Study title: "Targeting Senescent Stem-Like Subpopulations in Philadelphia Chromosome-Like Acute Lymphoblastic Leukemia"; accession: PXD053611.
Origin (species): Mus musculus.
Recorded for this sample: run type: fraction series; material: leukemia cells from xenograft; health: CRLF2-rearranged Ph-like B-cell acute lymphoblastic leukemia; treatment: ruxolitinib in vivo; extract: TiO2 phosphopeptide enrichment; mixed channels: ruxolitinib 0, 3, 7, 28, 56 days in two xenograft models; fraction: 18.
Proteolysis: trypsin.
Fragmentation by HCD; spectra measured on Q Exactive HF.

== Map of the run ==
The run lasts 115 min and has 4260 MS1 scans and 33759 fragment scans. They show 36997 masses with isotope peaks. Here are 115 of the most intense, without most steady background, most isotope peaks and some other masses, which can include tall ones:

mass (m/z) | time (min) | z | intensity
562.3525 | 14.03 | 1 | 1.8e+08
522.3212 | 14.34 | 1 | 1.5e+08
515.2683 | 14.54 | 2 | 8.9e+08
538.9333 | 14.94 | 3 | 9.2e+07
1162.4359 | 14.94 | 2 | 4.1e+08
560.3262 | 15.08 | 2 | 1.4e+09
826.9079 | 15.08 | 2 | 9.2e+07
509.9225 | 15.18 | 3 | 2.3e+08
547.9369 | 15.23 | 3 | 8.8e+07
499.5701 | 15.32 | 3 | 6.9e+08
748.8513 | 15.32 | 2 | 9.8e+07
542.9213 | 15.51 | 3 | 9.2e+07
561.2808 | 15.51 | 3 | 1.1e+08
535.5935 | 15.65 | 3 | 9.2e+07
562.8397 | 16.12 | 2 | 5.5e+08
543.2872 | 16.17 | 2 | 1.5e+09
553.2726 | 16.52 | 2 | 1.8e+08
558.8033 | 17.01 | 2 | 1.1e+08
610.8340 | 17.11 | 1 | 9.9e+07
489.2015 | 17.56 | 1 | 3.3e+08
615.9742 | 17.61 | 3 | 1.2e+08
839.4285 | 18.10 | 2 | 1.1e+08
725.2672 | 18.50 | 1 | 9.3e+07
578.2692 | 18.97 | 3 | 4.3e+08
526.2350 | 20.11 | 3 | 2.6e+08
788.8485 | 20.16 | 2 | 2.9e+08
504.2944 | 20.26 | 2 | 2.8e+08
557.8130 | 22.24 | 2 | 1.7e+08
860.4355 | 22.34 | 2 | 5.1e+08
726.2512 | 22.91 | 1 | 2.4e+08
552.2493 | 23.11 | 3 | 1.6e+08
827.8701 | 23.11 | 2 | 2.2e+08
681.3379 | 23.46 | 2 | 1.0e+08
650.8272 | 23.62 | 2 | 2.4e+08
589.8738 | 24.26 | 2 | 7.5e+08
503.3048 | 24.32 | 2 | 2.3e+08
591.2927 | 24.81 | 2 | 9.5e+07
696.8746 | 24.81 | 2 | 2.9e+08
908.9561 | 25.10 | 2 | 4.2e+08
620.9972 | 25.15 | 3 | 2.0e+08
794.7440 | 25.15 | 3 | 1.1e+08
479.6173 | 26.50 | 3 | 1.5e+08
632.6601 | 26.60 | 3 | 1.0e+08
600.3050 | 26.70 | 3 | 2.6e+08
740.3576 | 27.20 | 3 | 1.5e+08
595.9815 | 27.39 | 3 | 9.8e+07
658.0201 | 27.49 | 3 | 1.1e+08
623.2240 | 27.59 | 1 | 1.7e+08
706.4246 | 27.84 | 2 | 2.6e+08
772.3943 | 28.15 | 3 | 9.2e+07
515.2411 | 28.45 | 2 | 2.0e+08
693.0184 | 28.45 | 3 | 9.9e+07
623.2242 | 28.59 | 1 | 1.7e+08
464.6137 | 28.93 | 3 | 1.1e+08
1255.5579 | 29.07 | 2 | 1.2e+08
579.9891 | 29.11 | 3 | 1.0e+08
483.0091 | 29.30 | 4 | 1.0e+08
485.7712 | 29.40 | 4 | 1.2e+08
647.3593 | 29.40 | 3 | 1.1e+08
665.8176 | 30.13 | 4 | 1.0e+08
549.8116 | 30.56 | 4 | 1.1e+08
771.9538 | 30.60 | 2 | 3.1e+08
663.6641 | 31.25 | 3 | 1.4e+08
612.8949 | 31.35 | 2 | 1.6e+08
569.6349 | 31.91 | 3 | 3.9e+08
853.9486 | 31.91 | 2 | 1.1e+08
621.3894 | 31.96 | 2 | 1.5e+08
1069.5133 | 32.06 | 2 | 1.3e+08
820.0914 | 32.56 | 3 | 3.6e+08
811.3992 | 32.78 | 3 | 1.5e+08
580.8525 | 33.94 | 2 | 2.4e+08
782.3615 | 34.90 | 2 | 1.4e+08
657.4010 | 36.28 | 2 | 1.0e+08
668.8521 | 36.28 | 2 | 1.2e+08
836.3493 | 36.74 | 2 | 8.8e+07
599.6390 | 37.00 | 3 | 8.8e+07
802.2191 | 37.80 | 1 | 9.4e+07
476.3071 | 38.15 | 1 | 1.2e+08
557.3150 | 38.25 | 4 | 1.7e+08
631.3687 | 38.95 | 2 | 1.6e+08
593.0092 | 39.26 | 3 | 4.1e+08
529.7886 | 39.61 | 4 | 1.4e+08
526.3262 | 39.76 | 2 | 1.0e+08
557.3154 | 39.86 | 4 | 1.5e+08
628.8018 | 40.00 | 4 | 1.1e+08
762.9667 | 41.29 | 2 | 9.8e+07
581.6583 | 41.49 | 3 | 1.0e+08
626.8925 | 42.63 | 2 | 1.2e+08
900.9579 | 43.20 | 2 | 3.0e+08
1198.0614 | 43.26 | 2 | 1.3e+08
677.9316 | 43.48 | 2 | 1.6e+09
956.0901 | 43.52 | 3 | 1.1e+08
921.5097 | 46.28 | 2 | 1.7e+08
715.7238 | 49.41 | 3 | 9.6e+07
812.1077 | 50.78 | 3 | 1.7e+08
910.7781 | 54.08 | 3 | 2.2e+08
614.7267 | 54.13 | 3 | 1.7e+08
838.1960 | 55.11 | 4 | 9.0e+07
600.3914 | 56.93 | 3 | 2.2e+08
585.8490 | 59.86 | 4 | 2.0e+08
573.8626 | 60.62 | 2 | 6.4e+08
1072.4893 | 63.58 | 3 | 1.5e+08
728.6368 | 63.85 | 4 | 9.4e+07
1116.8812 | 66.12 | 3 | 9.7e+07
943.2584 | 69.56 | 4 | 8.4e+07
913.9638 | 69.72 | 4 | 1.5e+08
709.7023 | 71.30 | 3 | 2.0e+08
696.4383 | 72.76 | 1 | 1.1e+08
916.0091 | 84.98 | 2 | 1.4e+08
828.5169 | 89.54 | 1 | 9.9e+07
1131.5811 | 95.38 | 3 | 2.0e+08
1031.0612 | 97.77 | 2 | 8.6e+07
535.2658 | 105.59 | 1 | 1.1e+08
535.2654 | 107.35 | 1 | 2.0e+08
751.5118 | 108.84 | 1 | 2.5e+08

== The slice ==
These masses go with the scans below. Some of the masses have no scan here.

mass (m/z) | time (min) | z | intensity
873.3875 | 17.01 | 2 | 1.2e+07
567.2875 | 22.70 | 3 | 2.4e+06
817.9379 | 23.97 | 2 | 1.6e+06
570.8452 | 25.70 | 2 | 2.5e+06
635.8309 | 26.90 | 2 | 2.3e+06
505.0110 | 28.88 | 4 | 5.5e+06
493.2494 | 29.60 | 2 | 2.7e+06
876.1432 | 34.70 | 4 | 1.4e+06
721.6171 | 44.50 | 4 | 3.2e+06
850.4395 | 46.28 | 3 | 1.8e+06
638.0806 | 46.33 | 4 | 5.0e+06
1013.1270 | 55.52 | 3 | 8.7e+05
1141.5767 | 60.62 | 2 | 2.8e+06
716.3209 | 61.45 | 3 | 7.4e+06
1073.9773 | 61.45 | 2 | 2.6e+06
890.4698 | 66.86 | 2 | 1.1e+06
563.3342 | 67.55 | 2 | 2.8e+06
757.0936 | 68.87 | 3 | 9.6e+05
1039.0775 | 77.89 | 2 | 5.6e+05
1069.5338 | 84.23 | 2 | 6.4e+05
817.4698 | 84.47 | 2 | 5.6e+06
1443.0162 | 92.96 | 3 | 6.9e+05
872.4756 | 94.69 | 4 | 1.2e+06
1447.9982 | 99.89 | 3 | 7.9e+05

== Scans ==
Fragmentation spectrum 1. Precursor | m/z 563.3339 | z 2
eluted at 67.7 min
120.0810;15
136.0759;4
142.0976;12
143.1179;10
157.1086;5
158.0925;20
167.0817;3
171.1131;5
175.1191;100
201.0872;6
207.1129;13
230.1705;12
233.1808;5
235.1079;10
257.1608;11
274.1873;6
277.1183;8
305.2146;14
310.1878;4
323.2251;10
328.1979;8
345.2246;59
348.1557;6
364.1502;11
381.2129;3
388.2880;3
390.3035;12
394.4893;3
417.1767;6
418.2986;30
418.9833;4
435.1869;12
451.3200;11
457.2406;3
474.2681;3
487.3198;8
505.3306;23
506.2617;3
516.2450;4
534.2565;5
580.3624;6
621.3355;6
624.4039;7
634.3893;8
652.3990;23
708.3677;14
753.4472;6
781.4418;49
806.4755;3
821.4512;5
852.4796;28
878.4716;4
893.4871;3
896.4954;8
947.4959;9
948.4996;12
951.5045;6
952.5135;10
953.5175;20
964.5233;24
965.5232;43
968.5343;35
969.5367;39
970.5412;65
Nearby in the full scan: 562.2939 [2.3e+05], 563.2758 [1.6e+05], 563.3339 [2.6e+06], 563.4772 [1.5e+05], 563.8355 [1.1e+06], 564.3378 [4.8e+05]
Putative peptide: (+304.21)-LSFEAVR
Estimated confidence: 99%
Alternatives: nothing close
Peak labels: {"imm. F": 120.0810, "AV-CO internal": 143.1179, "y1-H2O+": 157.1086, "y1-NH3+": 158.0925, "AV internal": 171.1131, "y1+": 175.1191, "EA internal": 201.0872, "SF-CO internal": 207.1129, "SF internal": 235.1079, "y2-NH3+": 257.1608, "y2+": 274.1873, "FE internal": 277.1183, "whole tag": 305.2146, "y3-NH3+": 328.1979, "y3+": 345.2246, "FEA internal": 348.1557, "SFE internal": 364.1502, "a1+": 390.3035, "b1+": 418.2986, "SFEA internal": 435.1869, "y4-NH3+": 457.2406, "y4+": 474.2681, "b2-H2O+": 487.3198, "b2+": 505.3306, "y5+": 621.3355, "a3+": 624.4039, "b3-H2O+": 634.3893, "b3+": 652.3990, "y6+": 708.3677, "a4+": 753.4472, "b4+": 781.4418, "b5+": 852.4796}

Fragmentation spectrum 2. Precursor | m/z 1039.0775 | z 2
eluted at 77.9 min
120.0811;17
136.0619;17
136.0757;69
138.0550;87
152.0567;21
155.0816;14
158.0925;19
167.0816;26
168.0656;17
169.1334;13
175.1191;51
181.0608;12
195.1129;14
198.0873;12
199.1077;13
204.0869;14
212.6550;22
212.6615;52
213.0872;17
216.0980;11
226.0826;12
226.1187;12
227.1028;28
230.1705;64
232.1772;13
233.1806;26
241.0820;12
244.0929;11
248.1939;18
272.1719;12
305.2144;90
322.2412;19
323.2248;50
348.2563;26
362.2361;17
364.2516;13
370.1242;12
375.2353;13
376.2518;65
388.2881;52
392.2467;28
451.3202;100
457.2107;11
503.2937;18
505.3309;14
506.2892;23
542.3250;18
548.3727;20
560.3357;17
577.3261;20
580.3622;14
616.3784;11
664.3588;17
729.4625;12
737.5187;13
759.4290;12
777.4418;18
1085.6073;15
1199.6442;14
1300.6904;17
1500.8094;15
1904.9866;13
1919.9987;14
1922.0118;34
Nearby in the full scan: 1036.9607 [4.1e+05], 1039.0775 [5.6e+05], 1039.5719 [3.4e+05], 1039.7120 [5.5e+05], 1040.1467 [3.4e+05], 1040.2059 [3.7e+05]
Putative peptide: (+304.21)-SNASLTNNQNLIQSLR
Estimated confidence: 90%
Alternatives: nothing close
Peak labels: {"y1-NH3+": 158.0925, "y1+": 175.1191, "whole tag": 305.2144, "a1+": 364.2516, "y3+": 375.2353, "b1+": 392.2467, "y4+": 503.2937, "b2+": 506.2892, "b3+": 577.3261, "y5+": 616.3784, "b4+": 664.3588, "y6+": 729.4625, "b5-H2O+": 759.4290, "b5+": 777.4418, "y9+": 1085.6073, "y10+": 1199.6442, "y11+": 1300.6904, "y13+": 1500.8094}

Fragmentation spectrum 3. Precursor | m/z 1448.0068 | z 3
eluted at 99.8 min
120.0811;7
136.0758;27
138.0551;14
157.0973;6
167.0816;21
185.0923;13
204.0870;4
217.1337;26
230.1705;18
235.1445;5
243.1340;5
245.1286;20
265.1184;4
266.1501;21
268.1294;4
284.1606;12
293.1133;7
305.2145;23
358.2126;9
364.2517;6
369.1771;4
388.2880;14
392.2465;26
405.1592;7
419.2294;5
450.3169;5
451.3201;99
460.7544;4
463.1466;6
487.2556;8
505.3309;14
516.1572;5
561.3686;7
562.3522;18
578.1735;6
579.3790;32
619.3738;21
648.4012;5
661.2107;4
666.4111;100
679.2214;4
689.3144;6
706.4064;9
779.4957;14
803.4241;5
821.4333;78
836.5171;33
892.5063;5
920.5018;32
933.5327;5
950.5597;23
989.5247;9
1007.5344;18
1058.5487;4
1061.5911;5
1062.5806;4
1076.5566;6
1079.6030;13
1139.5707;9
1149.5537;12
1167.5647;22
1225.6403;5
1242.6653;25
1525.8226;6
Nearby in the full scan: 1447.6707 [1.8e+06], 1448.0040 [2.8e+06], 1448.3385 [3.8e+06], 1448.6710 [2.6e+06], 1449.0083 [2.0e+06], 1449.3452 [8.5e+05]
Putative peptide: (+304.21)-SLNSDVSC(+57.02)PFLESDLAYSDDDT(+79.97)PSVYENGLSQK(+304.21) via the M+1 peak
Estimated confidence: 45%
Alternatives: (+304.21)-SLNSDVSC(+57.02)PFLES(+79.97)DLAYSDDDTPSVYENGLSQK(+304.21) via the M+1 peak, 25%; (+304.21)-SLNSDVSC(+57.02)PFLESDLAYS(+79.97)DDDTPSVYENGLSQK(+304.21) via the M+1 peak, 25%
These differ only in where the modification sits.
Peak labels under the best match: {"imm. F": 120.0811, "imm. Y": 136.0758, "PS-CO internal": 157.0973, "PS-H2O internal": 167.0816, "PS internal": 185.0923, "PF-CO internal": 217.1337, "LE internal": 243.1340, "PF internal": 245.1286, "YE-CO internal": 265.1184, "PSV-H2O internal": 266.1501, "PSV internal": 284.1606, "YE internal": 293.1133, "whole tag": 305.2145, "PFL internal": 358.2126, "a1+": 364.2517, "b1+": 392.2465, "C(+57.02)PF internal": 405.1592, "y1+": 451.3201, "PFLE internal": 487.2556, "b2+": 505.3309, "y2-H2O+": 561.3686, "y2-NH3+": 562.3522, "y2+": 579.3790, "b3+": 619.3738, "y3-H2O+": 648.4012, "y3+": 666.4111, "PFLESD internal": 689.3144, "b4+": 706.4064, "y4+": 779.4957, "b5-H2O+": 803.4241, "b5+": 821.4333, "y5+": 836.5171, "a6+": 892.5063, "b6+": 920.5018, "y6-NH3+": 933.5327, "y6+": 950.5597, "b7-H2O+": 989.5247, "b7+": 1007.5344, "y7-H2O+": 1061.5911, "y7-NH3+": 1062.5806, "y7+": 1079.6030, "a8+": 1139.5707, "b8-H2O+": 1149.5537, "b8+": 1167.5647, "y8-NH3+": 1225.6403, "y8+": 1242.6653, "y11+": 1525.8226}

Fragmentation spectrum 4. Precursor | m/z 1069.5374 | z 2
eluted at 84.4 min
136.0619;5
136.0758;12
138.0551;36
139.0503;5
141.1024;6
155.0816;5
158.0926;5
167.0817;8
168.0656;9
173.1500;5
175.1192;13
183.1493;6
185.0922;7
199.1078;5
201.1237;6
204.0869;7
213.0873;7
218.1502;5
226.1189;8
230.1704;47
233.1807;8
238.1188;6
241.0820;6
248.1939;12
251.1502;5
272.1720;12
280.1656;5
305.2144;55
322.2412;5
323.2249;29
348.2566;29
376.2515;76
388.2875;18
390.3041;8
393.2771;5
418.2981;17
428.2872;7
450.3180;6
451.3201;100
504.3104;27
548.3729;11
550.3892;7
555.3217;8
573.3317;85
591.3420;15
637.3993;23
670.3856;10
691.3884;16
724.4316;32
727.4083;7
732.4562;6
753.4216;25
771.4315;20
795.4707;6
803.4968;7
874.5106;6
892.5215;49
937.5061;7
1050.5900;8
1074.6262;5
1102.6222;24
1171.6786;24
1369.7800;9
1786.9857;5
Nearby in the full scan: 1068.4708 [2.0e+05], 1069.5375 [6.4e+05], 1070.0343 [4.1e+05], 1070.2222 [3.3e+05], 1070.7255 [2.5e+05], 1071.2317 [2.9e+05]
Putative peptide: (+304.21)-AQS(+79.97)PTPS(+79.97)LPASWK(+304.21)
Estimated confidence: 60%
Alternatives: (+304.21)-AQSPT(+79.97)PS(+79.97)LPASWK(+304.21), 40%
These differ only in where the modification sits.
Peak labels under the best match: {"PT internal": 199.1078, "whole tag": 305.2144, "a1+": 348.2566, "b1+": 376.2515, "y1+": 451.3201, "b2+": 504.3104, "b3-H3PO4+": 573.3317, "y2+": 637.3993, "b4-H3PO4+": 670.3856, "y3+": 724.4316, "b5-H3PO4+": 771.4315, "y4+": 795.4707, "y5-H2O+": 874.5106, "y5+": 892.5215, "y7-H3PO4+": 1074.6262, "y8-H3PO4+": 1171.6786, "y10-H3PO4+": 1369.7800}

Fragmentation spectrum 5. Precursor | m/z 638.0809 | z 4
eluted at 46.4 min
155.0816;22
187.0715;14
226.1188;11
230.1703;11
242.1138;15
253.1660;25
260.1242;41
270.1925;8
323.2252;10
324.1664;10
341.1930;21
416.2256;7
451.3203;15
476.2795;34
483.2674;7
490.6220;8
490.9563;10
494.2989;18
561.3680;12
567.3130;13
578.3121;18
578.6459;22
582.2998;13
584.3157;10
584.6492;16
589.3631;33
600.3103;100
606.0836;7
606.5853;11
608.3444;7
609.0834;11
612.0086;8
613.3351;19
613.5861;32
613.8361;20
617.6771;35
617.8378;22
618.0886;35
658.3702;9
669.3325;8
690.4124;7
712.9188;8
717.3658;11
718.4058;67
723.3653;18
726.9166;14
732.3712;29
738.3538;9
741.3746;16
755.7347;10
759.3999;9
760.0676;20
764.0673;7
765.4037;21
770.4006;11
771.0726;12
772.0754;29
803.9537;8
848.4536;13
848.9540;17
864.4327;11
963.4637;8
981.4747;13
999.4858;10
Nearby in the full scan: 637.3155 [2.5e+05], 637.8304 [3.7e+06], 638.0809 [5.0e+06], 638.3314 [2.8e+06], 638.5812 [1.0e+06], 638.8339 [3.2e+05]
Putative peptide: (+304.21)-GNLELRPGATRPGASS(+79.97)PSRPGS via the M+1 peak
Estimated confidence: 75%
Alternatives: (+304.21)-GNLELRPGATRPGAS(+79.97)SPSRPGS via the M+1 peak, 5%; (+304.21)-GNLELRPGAT(+79.97)RPGASSPSRPGS via the M+1 peak, 5%
These differ only in where the modification sits.
Peak labels under the best match: {"PGA internal": 226.1188, "y3-H2O+": 242.1138, "y3+": 260.1242, "PSR internal": 341.1930, "y4+": 416.2256, "b2+": 476.2795, "PGATR internal": 483.2674, "b11+++": 490.6220, "b11+++ 13C": 490.9563, "b6++": 494.2989, "a3+": 561.3680, "y6-H2O+": 582.2998, "b3+": 589.3631, "y6+": 600.3103, "prec-H3PO4++++": 613.3351, "prec-H3PO4++++ 13C": 613.5861, "prec-H3PO4++++ 13C2": 613.8361, "y7-H3PO4+": 669.3325, "a4+": 690.4124, "b4+": 718.4058, "b11-NH3++": 726.9166, "y16-H3PO4++": 732.3712, "b13-NH3++": 803.9537, "y11-H3PO4+": 981.4747}

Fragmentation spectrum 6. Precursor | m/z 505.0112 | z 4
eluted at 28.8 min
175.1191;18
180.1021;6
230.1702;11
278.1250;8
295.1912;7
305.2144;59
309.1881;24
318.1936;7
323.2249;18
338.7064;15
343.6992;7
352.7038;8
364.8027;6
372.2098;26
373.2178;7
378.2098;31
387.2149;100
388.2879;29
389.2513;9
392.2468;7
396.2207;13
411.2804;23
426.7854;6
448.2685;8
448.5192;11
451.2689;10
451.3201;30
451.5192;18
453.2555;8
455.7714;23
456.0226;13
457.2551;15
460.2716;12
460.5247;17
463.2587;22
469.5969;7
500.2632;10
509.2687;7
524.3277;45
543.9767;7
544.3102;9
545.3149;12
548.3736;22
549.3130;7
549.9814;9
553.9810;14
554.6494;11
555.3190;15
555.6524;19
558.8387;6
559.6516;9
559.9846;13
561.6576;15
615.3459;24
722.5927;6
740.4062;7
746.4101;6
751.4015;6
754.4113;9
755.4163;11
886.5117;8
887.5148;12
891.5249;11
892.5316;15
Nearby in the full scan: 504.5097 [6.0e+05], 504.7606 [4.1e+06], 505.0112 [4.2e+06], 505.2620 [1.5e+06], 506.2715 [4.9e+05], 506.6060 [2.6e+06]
Putative peptide: (+304.21)-SS(+79.97)RSS(+79.97)PELTRK(+304.21) via the M+1 peak
Estimated confidence: 35%
Alternatives: (+304.21)-SSRS(+79.97)S(+79.97)PELTRK(+304.21) via the M+1 peak, 25%; (+304.21)-SSRS(+79.97)SPELT(+79.97)RK(+304.21) via the M+1 peak, 10%; (+304.21)-SS(+79.97)RSSPELT(+79.97)RK(+304.21) via the M+1 peak, 5%
These differ only in where the modification sits.
Peak labels under the best match: {"whole tag": 305.2144, "b3-H3PO4++": 309.1881, "b4-H3PO4++": 352.7038, "b1+": 392.2468, "y4++": 411.2804, "y1+": 451.3201, "prec-H2O++++": 500.2632, "y6++": 524.3277, "y7-H3PO4++": 558.8387}

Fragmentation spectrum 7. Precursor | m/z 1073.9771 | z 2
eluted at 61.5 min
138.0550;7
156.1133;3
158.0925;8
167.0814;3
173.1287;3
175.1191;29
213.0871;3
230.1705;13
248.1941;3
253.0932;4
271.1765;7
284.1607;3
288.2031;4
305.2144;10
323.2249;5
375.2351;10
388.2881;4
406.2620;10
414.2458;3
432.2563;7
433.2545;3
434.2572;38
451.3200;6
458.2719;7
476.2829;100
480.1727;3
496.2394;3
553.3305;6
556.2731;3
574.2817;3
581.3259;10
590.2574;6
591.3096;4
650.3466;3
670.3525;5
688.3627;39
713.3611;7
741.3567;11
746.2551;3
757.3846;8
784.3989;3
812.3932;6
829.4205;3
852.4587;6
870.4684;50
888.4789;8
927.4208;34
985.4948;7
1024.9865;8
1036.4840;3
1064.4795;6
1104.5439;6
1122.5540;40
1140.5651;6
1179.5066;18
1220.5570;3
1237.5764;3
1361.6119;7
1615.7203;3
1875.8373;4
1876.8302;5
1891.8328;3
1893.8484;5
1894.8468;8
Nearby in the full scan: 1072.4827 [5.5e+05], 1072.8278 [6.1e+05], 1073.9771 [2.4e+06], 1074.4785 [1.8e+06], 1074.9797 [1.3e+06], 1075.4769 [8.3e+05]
Putative peptide: (+304.21)-EFC(+57.02)ADHDIS(+79.97)PDTSLR
Estimated confidence: 99%
Alternatives: nothing close
Peak labels: {"y1-NH3+": 158.0925, "y1+": 175.1191, "PD internal": 213.0871, "DH internal": 253.0932, "y2-NH3+": 271.1765, "y2+": 288.2031, "whole tag": 305.2144, "y3+": 375.2351, "a1+": 406.2620, "b1+": 434.2572, "y4-H2O+": 458.2719, "y4+": 476.2829, "a2+": 553.3305, "y5-NH3+": 574.2817, "b2+": 581.3259, "b7++": 590.2574, "y5+": 591.3096, "y6-H2O+": 670.3525, "y6+": 688.3627, "a3+": 713.3611, "b3+": 741.3567, "y7-H3PO4+": 757.3846, "a4+": 784.3989, "b4+": 812.3932, "y8-H3PO4+": 870.4684, "b5+": 927.4208, "y9-H3PO4+": 985.4948, "prec-H3PO4++": 1024.9865, "a6+": 1036.4840, "b6+": 1064.4795, "y10-H3PO4+": 1122.5540, "b7+": 1179.5066, "y11-H3PO4+": 1237.5764, "b9-H3PO4+": 1361.6119, "y14-H3PO4+": 1615.7203}

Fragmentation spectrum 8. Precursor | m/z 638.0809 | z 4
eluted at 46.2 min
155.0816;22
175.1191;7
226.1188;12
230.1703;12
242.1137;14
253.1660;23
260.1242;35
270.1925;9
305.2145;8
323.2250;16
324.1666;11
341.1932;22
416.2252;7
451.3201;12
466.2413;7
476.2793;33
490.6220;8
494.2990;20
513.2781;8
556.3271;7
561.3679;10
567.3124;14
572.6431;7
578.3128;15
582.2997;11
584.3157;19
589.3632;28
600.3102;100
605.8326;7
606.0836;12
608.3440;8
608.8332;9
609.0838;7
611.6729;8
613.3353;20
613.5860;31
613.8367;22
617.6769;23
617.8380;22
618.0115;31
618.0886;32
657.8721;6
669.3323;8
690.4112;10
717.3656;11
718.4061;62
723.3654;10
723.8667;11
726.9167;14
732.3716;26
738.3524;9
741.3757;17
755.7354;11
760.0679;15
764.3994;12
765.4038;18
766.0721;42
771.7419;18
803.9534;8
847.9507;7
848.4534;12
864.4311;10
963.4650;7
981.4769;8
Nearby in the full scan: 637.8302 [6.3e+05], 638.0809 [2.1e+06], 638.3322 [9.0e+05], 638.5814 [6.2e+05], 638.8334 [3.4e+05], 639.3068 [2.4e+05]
Putative peptide: (+304.21)-GNLELRPGATRPGASS(+79.97)PSRPGS via the M+1 peak
Estimated confidence: 80%
Alternatives: (+304.21)-GNLELRPGATRPGAS(+79.97)SPSRPGS via the M+1 peak, 5%
These differ only in where the modification sits.
Peak labels under the best match: {"PGA internal": 226.1188, "y3-H2O+": 242.1137, "y3+": 260.1242, "whole tag": 305.2145, "PSR internal": 341.1932, "y4+": 416.2252, "b2+": 476.2793, "b11+++": 490.6220, "b6++": 494.2990, "a3+": 561.3679, "y6-H2O+": 582.2997, "b3+": 589.3632, "y6+": 600.3102, "prec-H3PO4++++": 613.3353, "prec-H3PO4++++ 13C": 613.5860, "prec-H3PO4++++ 13C2": 613.8367, "y7-H3PO4+": 669.3323, "a4+": 690.4112, "b4+": 718.4061, "b11-NH3++": 726.9167, "y16-H3PO4++": 732.3716, "b13-NH3++": 803.9534, "y11-H3PO4+": 981.4769}

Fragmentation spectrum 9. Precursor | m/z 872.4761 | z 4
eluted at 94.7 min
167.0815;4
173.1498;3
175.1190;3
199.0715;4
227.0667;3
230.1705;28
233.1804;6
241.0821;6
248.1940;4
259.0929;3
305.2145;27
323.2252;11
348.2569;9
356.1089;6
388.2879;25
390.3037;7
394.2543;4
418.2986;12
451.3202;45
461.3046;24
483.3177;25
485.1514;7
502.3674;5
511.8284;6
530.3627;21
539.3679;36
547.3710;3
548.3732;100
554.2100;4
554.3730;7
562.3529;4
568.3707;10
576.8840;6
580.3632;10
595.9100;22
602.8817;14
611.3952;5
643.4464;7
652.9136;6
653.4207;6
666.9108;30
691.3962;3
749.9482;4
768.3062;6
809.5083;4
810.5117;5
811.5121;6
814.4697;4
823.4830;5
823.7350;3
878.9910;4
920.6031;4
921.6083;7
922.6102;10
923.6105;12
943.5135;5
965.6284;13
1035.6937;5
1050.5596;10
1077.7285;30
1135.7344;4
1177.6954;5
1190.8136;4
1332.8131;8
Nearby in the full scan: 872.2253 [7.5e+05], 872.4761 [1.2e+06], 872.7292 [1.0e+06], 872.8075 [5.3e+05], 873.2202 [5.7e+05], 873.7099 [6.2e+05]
Putative peptide: (+304.21)-LK(+304.21)N(+0.98)GLS(+79.97)QPS(+79.97)EEEVDIPK(+304.21)PK(+304.21) via the M+1 peak
Estimated confidence: 75%
Alternatives: nothing close
Peak labels: {"EE-H2O internal": 241.0821, "EE internal": 259.0929, "whole tag": 305.2145, "a1+": 390.3037, "b1+": 418.2986, "y1+": 451.3202, "b3++": 483.3177, "b4++": 511.8284, "y2-H2O+": 530.3627, "y4++": 539.3679, "y2+": 548.3732, "b5++": 568.3707, "y5++": 595.9100, "b6-H3PO4++": 602.8817, "IPK(+304.21) internal": 643.4464, "y6++": 653.4207, "b7-H3PO4++": 666.9108, "y9-NH3++": 823.4830, "b3+": 965.6284, "y4+": 1077.7285, "b5+": 1135.7344, "y5+": 1190.8136, "b7-H3PO4+": 1332.8131}

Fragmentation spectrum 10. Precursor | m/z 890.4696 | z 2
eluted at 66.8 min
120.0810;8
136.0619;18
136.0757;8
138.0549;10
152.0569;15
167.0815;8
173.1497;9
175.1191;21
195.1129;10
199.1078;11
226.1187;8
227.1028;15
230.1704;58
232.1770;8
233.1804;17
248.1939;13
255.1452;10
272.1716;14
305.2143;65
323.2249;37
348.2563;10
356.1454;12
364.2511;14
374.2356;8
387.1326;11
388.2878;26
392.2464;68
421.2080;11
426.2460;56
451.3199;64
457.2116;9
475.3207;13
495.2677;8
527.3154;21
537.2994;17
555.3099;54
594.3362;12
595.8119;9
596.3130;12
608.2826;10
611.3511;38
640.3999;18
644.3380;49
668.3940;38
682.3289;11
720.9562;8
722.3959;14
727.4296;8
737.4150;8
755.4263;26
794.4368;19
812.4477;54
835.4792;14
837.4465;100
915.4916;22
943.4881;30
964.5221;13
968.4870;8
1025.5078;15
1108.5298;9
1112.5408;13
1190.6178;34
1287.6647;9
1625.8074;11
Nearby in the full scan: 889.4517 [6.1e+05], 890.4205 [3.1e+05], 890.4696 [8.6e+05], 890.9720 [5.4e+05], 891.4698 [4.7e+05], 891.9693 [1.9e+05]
Putative peptide: (+304.21)-SYLSGMPEC(+57.02)K(+304.21)
Estimated confidence: 99%
Alternatives: nothing close
Peak labels: {"imm. Y": 136.0757, "PE-CO internal": 199.1078, "PE internal": 227.1028, "whole tag": 305.2143, "a1+": 364.2511, "PEC(+57.02) internal": 387.1326, "b1+": 392.2464, "YLSG internal": 421.2080, "y1+": 451.3199, "a2+": 527.3154, "b2-H2O+": 537.2994, "b2+": 555.3099, "y2+": 611.3511, "a3+": 640.3999, "b3+": 668.3940, "a4+": 727.4296, "b4-H2O+": 737.4150, "b4+": 755.4263, "b5-H2O+": 794.4368, "b5+": 812.4477, "y4+": 837.4465, "a6+": 915.4916, "b6+": 943.4881, "y5+": 968.4870, "y6+": 1025.5078, "y7+": 1112.5408}

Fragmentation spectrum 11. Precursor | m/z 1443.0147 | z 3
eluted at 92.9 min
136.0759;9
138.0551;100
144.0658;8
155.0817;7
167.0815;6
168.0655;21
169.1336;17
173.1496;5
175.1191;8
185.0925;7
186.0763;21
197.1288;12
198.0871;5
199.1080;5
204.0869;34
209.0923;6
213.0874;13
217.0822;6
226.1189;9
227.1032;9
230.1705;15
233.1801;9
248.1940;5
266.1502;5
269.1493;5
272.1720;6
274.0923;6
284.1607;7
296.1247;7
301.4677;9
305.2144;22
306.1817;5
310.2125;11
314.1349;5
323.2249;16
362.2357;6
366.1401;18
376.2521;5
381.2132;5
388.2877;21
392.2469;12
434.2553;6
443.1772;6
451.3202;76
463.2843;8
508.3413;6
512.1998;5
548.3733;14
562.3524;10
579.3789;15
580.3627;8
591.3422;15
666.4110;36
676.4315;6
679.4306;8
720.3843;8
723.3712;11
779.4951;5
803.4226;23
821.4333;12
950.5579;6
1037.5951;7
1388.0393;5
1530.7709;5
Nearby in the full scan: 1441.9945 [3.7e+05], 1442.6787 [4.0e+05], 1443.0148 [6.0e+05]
Putative peptide: (+304.21)-SAQETPES(+79.97)SLAGSPDTESPVLVN(+0.98)DYEAESGNISQK(+304.21) via the M+1 peak
Estimated confidence: 50%
Alternatives: (+304.21)-SAQETPESSLAGS(+79.97)PDTESPVLVNDYEAESGNISQK(+304.21) via the M+2 peak, 10%; (+304.21)-SAQETPESSLAGSPDTES(+79.97)PVLVNDYEAESGNISQK(+304.21) via the M+2 peak, 10%; (+304.21)-SAQETPES(+79.97)SLAGSPDTESPVLVNDYEAESGNISQK(+304.21) via the M+2 peak, 5%
Peak labels under the best match: {"imm. Y": 136.0759, "SPV-H2O internal": 266.1502, "SPV internal": 284.1607, "PDT-H2O internal": 296.1247, "whole tag": 305.2144, "PVL internal": 310.2125, "PDT internal": 314.1349, "b1+": 392.2469, "PDTE internal": 443.1772, "y1+": 451.3202, "b2+": 463.2843, "y2-NH3+": 562.3524, "y2+": 579.3789, "b3+": 591.3422, "y3+": 666.4110, "b4+": 720.3843, "y4+": 779.4951, "b5-H2O+": 803.4226, "b5+": 821.4333, "y6+": 950.5579, "y7+": 1037.5951}

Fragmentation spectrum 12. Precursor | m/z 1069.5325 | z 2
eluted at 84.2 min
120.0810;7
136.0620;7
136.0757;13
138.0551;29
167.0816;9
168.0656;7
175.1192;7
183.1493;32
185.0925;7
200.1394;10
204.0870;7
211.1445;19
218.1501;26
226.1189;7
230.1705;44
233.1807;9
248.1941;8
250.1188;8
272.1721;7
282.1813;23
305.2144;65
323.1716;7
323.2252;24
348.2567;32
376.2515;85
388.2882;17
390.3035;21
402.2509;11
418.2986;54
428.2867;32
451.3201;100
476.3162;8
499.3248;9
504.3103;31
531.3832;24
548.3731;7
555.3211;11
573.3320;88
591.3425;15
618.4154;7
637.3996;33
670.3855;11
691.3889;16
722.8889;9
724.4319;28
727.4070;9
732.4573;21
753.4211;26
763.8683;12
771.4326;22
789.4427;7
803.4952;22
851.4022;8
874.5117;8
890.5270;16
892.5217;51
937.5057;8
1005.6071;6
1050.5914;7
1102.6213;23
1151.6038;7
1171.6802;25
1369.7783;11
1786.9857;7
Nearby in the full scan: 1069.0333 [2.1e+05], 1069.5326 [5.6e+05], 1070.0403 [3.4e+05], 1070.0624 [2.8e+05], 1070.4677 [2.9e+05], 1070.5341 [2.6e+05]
Putative peptide: (+304.21)-AQS(+79.97)PTPS(+79.97)LPASWK(+304.21)
Estimated confidence: 85%
Alternatives: (+304.21)-AQSPT(+79.97)PS(+79.97)LPASWK(+304.21), 10%
These differ only in where the modification sits.
Peak labels under the best match: {"LP-CO internal": 183.1493, "LP internal": 211.1445, "LPA internal": 282.1813, "whole tag": 305.2144, "a1+": 348.2567, "b1+": 376.2515, "y1+": 451.3201, "a2+": 476.3162, "b2+": 504.3103, "b3-H3PO4+": 573.3320, "y2+": 637.3996, "b4-H3PO4+": 670.3855, "y3+": 724.4319, "b5-H3PO4+": 771.4326, "b5-H2O+": 851.4022, "y5-H2O+": 874.5117, "y5+": 892.5217, "y6+": 1005.6071, "y8-H3PO4+": 1171.6802, "y10-H3PO4+": 1369.7783}

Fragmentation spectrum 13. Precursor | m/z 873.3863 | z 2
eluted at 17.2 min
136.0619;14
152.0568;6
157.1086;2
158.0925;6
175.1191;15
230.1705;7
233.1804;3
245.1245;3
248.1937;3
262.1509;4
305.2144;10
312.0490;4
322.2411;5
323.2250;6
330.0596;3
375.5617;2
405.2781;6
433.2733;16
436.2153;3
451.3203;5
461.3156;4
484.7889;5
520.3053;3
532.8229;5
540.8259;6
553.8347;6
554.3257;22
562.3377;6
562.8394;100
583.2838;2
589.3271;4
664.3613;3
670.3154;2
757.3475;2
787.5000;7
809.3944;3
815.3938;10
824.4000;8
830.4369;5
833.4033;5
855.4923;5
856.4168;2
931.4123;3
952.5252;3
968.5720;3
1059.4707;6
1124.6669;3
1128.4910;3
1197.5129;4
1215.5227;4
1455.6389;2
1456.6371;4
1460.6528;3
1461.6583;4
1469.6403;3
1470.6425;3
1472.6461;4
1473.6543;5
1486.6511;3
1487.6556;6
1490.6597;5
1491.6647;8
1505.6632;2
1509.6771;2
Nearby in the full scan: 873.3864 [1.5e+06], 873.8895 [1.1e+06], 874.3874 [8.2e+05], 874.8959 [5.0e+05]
Putative peptide: (+304.21)-QSS(+79.97)GASSSSFSSSR
Estimated confidence: 95%
Alternatives: nothing close
Peak labels: {"y1-H2O+": 157.1086, "y1-NH3+": 158.0925, "y1+": 175.1191, "y2-NH3+": 245.1245, "y2+": 262.1509, "whole tag": 305.2144, "a1+": 405.2781, "b1+": 433.2733, "y4+": 436.2153, "b2+": 520.3053, "y5+": 583.2838, "b3-H3PO4+": 589.3271, "y6+": 670.3154, "y7+": 757.3475, "prec-H3PO4++": 824.4000, "y9+": 931.4123, "y11+": 1059.4707, "y12-H3PO4+": 1128.4910, "y13-H3PO4+": 1215.5227}

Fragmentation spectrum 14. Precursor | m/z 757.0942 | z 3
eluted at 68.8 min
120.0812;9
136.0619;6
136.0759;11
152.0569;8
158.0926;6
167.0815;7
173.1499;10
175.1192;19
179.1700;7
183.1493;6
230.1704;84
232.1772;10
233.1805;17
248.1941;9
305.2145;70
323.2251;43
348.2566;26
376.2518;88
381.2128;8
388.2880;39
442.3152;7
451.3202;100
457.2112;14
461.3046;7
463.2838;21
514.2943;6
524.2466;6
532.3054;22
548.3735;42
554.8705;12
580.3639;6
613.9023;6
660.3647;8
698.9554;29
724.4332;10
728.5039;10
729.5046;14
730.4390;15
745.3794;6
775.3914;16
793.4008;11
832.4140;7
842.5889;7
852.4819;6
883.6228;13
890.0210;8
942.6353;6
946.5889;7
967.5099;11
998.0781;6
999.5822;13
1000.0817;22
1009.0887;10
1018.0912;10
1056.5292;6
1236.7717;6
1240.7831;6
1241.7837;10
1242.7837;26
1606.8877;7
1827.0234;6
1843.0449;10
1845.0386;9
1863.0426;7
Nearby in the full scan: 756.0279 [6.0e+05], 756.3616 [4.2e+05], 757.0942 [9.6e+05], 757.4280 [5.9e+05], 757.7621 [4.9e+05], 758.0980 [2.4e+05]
Putative peptide: (+304.21)-ASS(+79.97)QDGLETLK(+304.21)K(+304.21)
Estimated confidence: 98%
Alternatives: nothing close
Peak labels: {"whole tag": 305.2145, "a1+": 348.2566, "b1+": 376.2518, "y2++": 442.3152, "y1+": 451.3202, "b2+": 463.2838, "b3-H3PO4+": 532.3054, "y5++": 613.9023, "b4-H3PO4+": 660.3647, "y7++": 698.9554, "prec-H3PO4+++": 724.4332, "b5-H3PO4+": 775.3914, "b6-H3PO4+": 832.4140, "y2+": 883.6228}

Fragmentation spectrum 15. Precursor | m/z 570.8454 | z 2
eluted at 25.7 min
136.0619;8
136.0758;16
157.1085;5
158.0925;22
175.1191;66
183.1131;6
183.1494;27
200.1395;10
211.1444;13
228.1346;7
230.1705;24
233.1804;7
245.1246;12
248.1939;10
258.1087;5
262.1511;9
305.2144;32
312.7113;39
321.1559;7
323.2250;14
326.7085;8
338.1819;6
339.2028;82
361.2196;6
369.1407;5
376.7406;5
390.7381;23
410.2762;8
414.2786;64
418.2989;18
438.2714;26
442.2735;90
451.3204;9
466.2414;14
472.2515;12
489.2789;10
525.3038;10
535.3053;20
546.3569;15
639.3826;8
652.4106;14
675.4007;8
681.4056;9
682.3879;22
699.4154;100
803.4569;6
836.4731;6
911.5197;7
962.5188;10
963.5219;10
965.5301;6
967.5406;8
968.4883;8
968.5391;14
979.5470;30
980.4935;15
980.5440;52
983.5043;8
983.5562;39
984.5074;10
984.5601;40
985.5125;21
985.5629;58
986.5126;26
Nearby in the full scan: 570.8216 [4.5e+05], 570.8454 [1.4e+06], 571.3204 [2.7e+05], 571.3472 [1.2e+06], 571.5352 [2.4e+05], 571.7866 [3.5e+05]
Putative peptide: (+304.21)-HPIQVSR
Estimated confidence: 98%
Alternatives: nothing close
Peak labels: {"y1-H2O+": 157.1085, "y1-NH3+": 158.0925, "y1+": 175.1191, "y2-NH3+": 245.1246, "y2+": 262.1511, "whole tag": 305.2144, "PIQ internal": 339.2028, "y3+": 361.2196, "b4++": 390.7381, "a1+": 414.2786, "PIQV internal": 438.2714, "b1+": 442.2735, "y4-NH3+": 472.2515, "y4+": 489.2789, "PIQVS internal": 525.3038, "b3+": 652.4106, "y6-H2O+": 681.4056, "y6-NH3+": 682.3879, "y6+": 699.4154}

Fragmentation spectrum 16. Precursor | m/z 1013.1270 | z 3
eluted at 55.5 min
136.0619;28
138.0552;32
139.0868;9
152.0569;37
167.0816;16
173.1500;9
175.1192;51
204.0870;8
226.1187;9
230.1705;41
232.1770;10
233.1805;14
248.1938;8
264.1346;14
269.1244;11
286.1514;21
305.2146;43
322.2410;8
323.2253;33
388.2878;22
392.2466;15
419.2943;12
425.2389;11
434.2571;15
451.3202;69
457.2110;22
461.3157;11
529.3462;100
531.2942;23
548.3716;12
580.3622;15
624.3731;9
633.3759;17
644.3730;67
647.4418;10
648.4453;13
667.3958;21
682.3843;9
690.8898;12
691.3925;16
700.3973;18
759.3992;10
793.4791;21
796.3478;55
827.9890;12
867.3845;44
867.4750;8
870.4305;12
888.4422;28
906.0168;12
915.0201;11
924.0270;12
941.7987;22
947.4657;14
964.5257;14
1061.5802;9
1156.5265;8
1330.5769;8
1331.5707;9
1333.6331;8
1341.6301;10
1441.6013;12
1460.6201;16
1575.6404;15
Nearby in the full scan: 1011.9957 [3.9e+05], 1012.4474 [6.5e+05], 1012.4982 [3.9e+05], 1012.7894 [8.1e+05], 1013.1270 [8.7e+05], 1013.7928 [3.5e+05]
Putative peptide: (+304.21)-SEC(+57.02)DAPGNSNSSVSIS(+79.97)PPAESEK(+304.21)
Estimated confidence: 45%
Alternatives: (+304.21)-SEC(+57.02)DAPGNS(+79.97)NSSVSISPPAESEK(+304.21), 15%; (+304.21)-SEC(+57.02)DAPGNSNSSVS(+79.97)ISPPAESEK(+304.21), 10%; (+304.21)-SEC(+57.02)DAPGNSNS(+79.97)SVSISPPAESEK(+304.21), 5%
These differ only in where the modification sits.
Peak labels under the best match: {"APG internal": 226.1187, "PGN internal": 269.1244, "whole tag": 305.2146, "b1+": 392.2466, "y5-H2O++": 425.2389, "y1+": 451.3202, "y7++": 531.2942, "y2+": 580.3622, "y3+": 667.3958, "b4+": 796.3478, "b5+": 867.3845, "y5+": 867.4750, "y6+": 964.5257, "y7+": 1061.5802}

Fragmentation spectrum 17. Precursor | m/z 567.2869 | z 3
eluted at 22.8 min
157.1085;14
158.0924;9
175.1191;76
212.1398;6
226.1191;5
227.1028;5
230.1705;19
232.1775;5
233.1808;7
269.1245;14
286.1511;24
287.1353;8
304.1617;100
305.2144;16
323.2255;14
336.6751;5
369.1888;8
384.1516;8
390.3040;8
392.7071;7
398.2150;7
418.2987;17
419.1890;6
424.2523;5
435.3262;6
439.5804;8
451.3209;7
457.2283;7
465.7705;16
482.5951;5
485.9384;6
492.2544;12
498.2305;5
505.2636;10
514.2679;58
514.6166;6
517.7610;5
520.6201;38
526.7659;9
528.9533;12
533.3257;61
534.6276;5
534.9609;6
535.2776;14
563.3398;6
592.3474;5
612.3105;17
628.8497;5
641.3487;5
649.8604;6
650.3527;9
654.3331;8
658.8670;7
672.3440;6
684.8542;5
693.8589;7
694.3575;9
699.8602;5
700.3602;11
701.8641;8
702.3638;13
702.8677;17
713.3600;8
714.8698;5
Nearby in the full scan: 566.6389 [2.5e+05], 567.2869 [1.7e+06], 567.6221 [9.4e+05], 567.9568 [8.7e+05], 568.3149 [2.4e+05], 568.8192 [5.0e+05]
Putative peptide: (+304.21)-IDGTRT(+79.97)PRDER
Estimated confidence: 95%
Alternatives: nothing close
Peak labels: {"y1-H2O+": 157.1085, "y1-NH3+": 158.0924, "y1+": 175.1191, "y2-H2O+": 286.1511, "y2-NH3+": 287.1353, "y2+": 304.1617, "whole tag": 305.2144, "y5++": 336.6751, "PRD internal": 369.1888, "a1+": 390.3040, "b1+": 418.2987, "y3+": 419.1890, "b5++": 424.2523, "b6-H3PO4++": 465.7705, "PRDE internal": 498.2305, "b2+": 533.3257, "prec-H3PO4+++": 534.6276, "prec-H3PO4+++ 13C": 534.9609, "y9-H3PO4++": 535.2776, "b8-H3PO4++": 592.3474, "b9-H3PO4++": 649.8604, "y5-H2O+": 654.3331, "y5+": 672.3440}

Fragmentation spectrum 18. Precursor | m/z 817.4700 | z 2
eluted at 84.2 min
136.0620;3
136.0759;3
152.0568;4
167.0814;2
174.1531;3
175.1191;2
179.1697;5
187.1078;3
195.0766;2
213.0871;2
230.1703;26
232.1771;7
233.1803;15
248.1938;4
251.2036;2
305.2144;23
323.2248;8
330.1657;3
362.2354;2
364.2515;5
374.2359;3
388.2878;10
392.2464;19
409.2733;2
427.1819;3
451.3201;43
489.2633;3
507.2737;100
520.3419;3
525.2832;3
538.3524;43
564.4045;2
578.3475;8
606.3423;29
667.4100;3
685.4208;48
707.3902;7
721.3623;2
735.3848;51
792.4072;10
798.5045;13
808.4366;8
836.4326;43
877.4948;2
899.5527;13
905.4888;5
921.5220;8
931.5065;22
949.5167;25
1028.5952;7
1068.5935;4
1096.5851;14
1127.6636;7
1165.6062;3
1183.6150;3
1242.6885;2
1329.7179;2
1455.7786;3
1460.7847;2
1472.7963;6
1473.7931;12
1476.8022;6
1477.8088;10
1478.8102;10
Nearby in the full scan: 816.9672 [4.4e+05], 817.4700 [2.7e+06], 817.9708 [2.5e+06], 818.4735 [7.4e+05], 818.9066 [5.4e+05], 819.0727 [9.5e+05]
Putative peptide: (+304.21)-SDVETIFSK(+304.21)
Estimated confidence: 99%
Alternatives: nothing close
Peak labels: {"whole tag": 305.2144, "VET internal": 330.1657, "a1+": 364.2515, "b1+": 392.2464, "y1+": 451.3201, "b2-H2O+": 489.2633, "b2+": 507.2737, "y2-H2O+": 520.3419, "y2+": 538.3524, "a3+": 578.3475, "b3+": 606.3423, "y3-H2O+": 667.4100, "y3+": 685.4208, "a4+": 707.3902, "b4+": 735.3848, "y4+": 798.5045, "a5+": 808.4366, "b5+": 836.4326, "y5+": 899.5527, "a6+": 921.5220, "b6-H2O+": 931.5065, "b6+": 949.5167, "y6+": 1028.5952, "a7+": 1068.5935, "b7+": 1096.5851, "y7+": 1127.6636, "b8-H2O+": 1165.6062, "b8+": 1183.6150, "y8+": 1242.6885}

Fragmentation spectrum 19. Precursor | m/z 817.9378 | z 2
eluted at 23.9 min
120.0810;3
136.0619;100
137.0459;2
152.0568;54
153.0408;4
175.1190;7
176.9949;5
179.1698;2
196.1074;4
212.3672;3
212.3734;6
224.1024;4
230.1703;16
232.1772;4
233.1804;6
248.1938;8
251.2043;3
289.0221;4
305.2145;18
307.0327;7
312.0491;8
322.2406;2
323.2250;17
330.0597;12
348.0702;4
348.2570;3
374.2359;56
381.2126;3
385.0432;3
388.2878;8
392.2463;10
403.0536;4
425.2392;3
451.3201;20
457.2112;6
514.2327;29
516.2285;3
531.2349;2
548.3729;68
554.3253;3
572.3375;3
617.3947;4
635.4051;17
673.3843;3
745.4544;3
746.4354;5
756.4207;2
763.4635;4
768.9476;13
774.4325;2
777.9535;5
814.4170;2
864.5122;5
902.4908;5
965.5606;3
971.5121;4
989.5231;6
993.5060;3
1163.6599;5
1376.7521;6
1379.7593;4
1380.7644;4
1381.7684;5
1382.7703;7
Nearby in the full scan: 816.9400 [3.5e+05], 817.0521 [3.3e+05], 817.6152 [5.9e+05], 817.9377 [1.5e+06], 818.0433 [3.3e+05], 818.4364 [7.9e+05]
Putative peptide: (+304.21)-S(+79.97)PTTTQSPK(+304.21)
Estimated confidence: 95%
Alternatives: nothing close
Peak labels: {"whole tag": 305.2145, "y1+": 451.3201, "y2+": 548.3729, "b3-H3PO4+": 572.3375, "y3-H2O+": 617.3947, "y3+": 635.4051, "b4-H3PO4+": 673.3843, "y4-H2O+": 745.4544, "y4-NH3+": 746.4354, "y4+": 763.4635, "prec-H3PO4++": 768.9476, "b5-H3PO4+": 774.4325, "y5+": 864.5122, "b6-H3PO4+": 902.4908, "y6+": 965.5606, "b7-H3PO4+": 989.5231, "y8+": 1163.6599}

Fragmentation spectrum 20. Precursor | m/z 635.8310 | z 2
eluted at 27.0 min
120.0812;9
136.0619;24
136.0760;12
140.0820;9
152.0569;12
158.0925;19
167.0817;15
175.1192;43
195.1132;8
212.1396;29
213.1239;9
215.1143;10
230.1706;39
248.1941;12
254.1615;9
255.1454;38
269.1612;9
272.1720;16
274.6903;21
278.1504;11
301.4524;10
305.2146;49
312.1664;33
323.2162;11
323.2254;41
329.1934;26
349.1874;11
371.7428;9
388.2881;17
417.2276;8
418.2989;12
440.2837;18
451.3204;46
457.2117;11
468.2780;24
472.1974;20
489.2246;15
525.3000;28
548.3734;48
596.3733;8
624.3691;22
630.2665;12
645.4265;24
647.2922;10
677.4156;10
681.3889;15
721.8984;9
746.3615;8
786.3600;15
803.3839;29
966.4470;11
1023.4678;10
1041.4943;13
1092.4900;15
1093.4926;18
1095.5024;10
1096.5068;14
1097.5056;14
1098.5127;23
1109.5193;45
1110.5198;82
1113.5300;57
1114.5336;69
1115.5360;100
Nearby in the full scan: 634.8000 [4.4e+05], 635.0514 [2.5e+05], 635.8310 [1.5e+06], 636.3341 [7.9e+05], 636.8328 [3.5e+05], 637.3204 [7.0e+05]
Putative peptide: (+304.21)-YGVGTC(+57.02)GPR
Estimated confidence: 99%
Alternatives: nothing close
Peak labels: {"imm. Y": 136.0760, "y1-NH3+": 158.0925, "y1+": 175.1192, "y2-H2O+": 254.1615, "y2-NH3+": 255.1454, "y2+": 272.1720, "whole tag": 305.2146, "y3-NH3+": 312.1664, "y3+": 329.1934, "a1+": 440.2837, "b1+": 468.2780, "y4-NH3+": 472.1974, "y4+": 489.2246, "b2+": 525.3000, "a3+": 596.3733, "b3+": 624.3691, "y6-NH3+": 630.2665, "y6+": 647.2922, "b4+": 681.3889, "y7+": 746.3615, "y8-NH3+": 786.3600, "y8+": 803.3839}

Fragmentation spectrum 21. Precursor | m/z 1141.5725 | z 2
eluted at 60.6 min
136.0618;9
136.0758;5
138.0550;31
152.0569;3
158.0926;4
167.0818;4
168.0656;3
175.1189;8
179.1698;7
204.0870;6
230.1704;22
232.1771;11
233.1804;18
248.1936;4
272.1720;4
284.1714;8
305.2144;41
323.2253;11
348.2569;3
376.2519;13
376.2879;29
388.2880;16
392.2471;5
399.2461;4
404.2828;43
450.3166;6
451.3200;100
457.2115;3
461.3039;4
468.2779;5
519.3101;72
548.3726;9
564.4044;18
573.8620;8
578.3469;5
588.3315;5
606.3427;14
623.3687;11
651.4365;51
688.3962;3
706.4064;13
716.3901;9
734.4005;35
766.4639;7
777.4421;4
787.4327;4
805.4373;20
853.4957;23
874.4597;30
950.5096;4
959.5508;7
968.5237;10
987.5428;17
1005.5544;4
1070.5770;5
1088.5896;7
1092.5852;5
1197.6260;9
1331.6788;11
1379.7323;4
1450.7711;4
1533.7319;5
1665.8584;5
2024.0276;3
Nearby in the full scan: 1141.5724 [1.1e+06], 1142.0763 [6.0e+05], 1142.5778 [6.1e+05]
Putative peptide: (+304.21)-VDSQAS(+79.97)ITQDSDSIK(+304.21)
Estimated confidence: 90%
Alternatives: (+304.21)-VDSQASIT(+79.97)QDSDSIK(+304.21), 5%
These differ only in where the modification sits.
Peak labels under the best match: {"whole tag": 305.2144, "a1+": 376.2879, "b1+": 404.2828, "y1+": 451.3200, "b2+": 519.3101, "y2+": 564.4044, "a3+": 578.3469, "b3-H2O+": 588.3315, "b3+": 606.3427, "y3+": 651.4365, "a4+": 706.4064, "b4-H2O+": 716.3901, "b4+": 734.4005, "y4+": 766.4639, "a5+": 777.4421, "b5-H2O+": 787.4327, "b5+": 805.4373, "y5+": 853.4957, "b6-H3PO4+": 874.4597, "y6-H2O+": 950.5096, "y6+": 968.5237, "b7-H3PO4+": 987.5428, "b8-H3PO4+": 1088.5896, "prec-H3PO4++": 1092.5852, "y8+": 1197.6260, "b10-H3PO4+": 1331.6788, "y10-H3PO4+": 1379.7323, "y11-H3PO4+": 1450.7711, "b12-H3PO4+": 1533.7319, "y13-H3PO4+": 1665.8584}

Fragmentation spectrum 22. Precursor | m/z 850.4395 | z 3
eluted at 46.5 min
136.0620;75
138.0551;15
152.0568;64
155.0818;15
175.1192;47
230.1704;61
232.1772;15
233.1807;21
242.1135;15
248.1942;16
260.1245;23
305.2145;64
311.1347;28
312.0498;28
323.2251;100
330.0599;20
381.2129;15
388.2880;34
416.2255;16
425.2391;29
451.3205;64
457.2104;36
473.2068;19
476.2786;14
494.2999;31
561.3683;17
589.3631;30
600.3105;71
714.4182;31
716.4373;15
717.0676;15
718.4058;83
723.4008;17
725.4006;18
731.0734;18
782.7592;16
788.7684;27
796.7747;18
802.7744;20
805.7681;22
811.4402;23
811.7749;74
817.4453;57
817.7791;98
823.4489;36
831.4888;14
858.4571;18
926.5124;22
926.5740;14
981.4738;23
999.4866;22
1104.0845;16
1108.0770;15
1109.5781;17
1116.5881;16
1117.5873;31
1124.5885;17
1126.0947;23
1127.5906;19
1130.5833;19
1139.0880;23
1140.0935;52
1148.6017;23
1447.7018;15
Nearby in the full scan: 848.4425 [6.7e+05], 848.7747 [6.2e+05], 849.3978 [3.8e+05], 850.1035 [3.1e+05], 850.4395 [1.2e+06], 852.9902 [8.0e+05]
Putative peptide: (+304.21)-GNLELRPGATRPGASS(+79.97)PSRPGS via the M+1 peak
Estimated confidence: 55%
Alternatives: (+304.21)-GNLELRPGAT(+79.97)RPGASSPSRPGS via the M+1 peak, 25%; (+304.21)-GNLELRPGATRPGAS(+79.97)SPSRPGS via the M+1 peak, 5%
These differ only in where the modification sits.
Peak labels under the best match: {"y3-H2O+": 242.1135, "y3+": 260.1245, "whole tag": 305.2145, "y4+": 416.2255, "b2+": 476.2786, "b6++": 494.2999, "a3+": 561.3683, "b3+": 589.3631, "y6+": 600.3105, "b4+": 718.4058, "prec-H3PO4+++": 817.4453, "prec-H3PO4+++ 13C": 817.7791, "b5+": 831.4888, "y11-H3PO4+": 981.4738}

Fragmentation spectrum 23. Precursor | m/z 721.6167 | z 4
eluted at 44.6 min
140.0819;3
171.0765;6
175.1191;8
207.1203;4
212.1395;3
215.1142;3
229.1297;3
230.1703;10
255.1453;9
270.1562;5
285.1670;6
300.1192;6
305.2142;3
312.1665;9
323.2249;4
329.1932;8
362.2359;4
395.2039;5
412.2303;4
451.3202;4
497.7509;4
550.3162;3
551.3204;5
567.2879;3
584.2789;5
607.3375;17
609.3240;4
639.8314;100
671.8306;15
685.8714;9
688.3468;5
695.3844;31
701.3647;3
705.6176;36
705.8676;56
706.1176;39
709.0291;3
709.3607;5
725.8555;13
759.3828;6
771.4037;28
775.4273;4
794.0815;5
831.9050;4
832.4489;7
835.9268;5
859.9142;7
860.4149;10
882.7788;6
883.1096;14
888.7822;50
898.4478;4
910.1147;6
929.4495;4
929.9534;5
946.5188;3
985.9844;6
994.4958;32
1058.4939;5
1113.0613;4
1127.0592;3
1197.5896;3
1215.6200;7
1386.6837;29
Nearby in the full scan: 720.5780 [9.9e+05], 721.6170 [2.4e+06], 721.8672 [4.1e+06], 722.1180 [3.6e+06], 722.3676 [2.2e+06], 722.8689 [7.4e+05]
Putative peptide: (+304.21)-GSTGPAGIRGPNGDAGRP(+15.99)GEP(+15.99)GLM(+15.99)GPR
Estimated confidence: 40%
Alternatives: nothing close
Peak labels: {"y1+": 175.1191, "y2-NH3+": 255.1453, "whole tag": 305.2142, "y3-NH3+": 312.1665, "y3+": 329.1932, "b1+": 362.2359, "y4-CH4SO+": 412.2303, "b3+": 550.3162, "b9++": 551.3204, "b4+": 607.3375, "b17+++": 609.3240, "y13-CH4SO++": 639.8314, "y13++": 671.8306, "y7-CH4SO+": 695.3844, "prec-CH4SO++++": 705.6176, "prec-CH4SO++++ 13C": 705.8676, "prec-CH4SO++++ 13C2": 706.1176, "b20+++": 709.0291, "b20+++ 13C": 709.3607, "y7+": 759.3828, "b14++": 771.4037, "b6+": 775.4273, "b7+": 832.4489, "y10-CH4SO+": 994.4958, "y10+": 1058.4939}

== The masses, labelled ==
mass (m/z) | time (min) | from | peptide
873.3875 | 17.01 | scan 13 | (+304.21)-QSS(+79.97)GASSSSFSSSR
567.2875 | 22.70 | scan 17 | (+304.21)-IDGTRT(+79.97)PRDER
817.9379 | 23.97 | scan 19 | (+304.21)-S(+79.97)PTTTQSPK(+304.21)
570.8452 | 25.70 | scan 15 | (+304.21)-HPIQVSR
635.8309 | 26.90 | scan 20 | (+304.21)-YGVGTC(+57.02)GPR
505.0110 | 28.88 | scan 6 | (+304.21)-SS(+79.97)RSS(+79.97)PELTRK(+304.21) via the M+1 peak (only a guess)
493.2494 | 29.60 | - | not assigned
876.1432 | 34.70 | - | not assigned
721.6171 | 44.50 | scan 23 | (+304.21)-GSTGPAGIRGPNGDAGRP(+15.99)GEP(+15.99)GLM(+15.99)GPR (only a guess)
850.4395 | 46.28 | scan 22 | (+304.21)-GNLELRPGATRPGASS(+79.97)PSRPGS via the M+1 peak (site uncertain)
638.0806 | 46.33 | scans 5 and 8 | (+304.21)-GNLELRPGATRPGASS(+79.97)PSRPGS via the M+1 peak (site uncertain)
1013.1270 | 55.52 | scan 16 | (+304.21)-SEC(+57.02)DAPGNSNSSVSIS(+79.97)PPAESEK(+304.21) (only a guess)
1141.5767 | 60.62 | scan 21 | (+304.21)-VDSQAS(+79.97)ITQDSDSIK(+304.21) (site uncertain)
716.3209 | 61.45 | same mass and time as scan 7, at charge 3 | (+304.21)-EFC(+57.02)ADHDIS(+79.97)PDTSLR
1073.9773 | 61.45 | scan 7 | (+304.21)-EFC(+57.02)ADHDIS(+79.97)PDTSLR
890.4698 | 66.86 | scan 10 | (+304.21)-SYLSGMPEC(+57.02)K(+304.21)
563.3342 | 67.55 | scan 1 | (+304.21)-LSFEAVR
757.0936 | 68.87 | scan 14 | (+304.21)-ASS(+79.97)QDGLETLK(+304.21)K(+304.21)
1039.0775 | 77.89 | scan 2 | (+304.21)-SNASLTNNQNLIQSLR
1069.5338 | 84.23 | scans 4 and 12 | (+304.21)-AQS(+79.97)PTPS(+79.97)LPASWK(+304.21) (site uncertain)
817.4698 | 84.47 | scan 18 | (+304.21)-SDVETIFSK(+304.21)
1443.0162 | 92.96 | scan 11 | (+304.21)-SAQETPES(+79.97)SLAGSPDTESPVLVN(+0.98)DYEAESGNISQK(+304.21) via the M+1 peak (only a guess)
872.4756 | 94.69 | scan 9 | (+304.21)-LK(+304.21)N(+0.98)GLS(+79.97)QPS(+79.97)EEEVDIPK(+304.21)PK(+304.21) via the M+1 peak (uncertain)
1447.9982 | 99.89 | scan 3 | (+304.21)-SLNSDVSC(+57.02)PFLESDLAYSDDDT(+79.97)PSVYENGLSQK(+304.21) via the M+1 peak (site uncertain)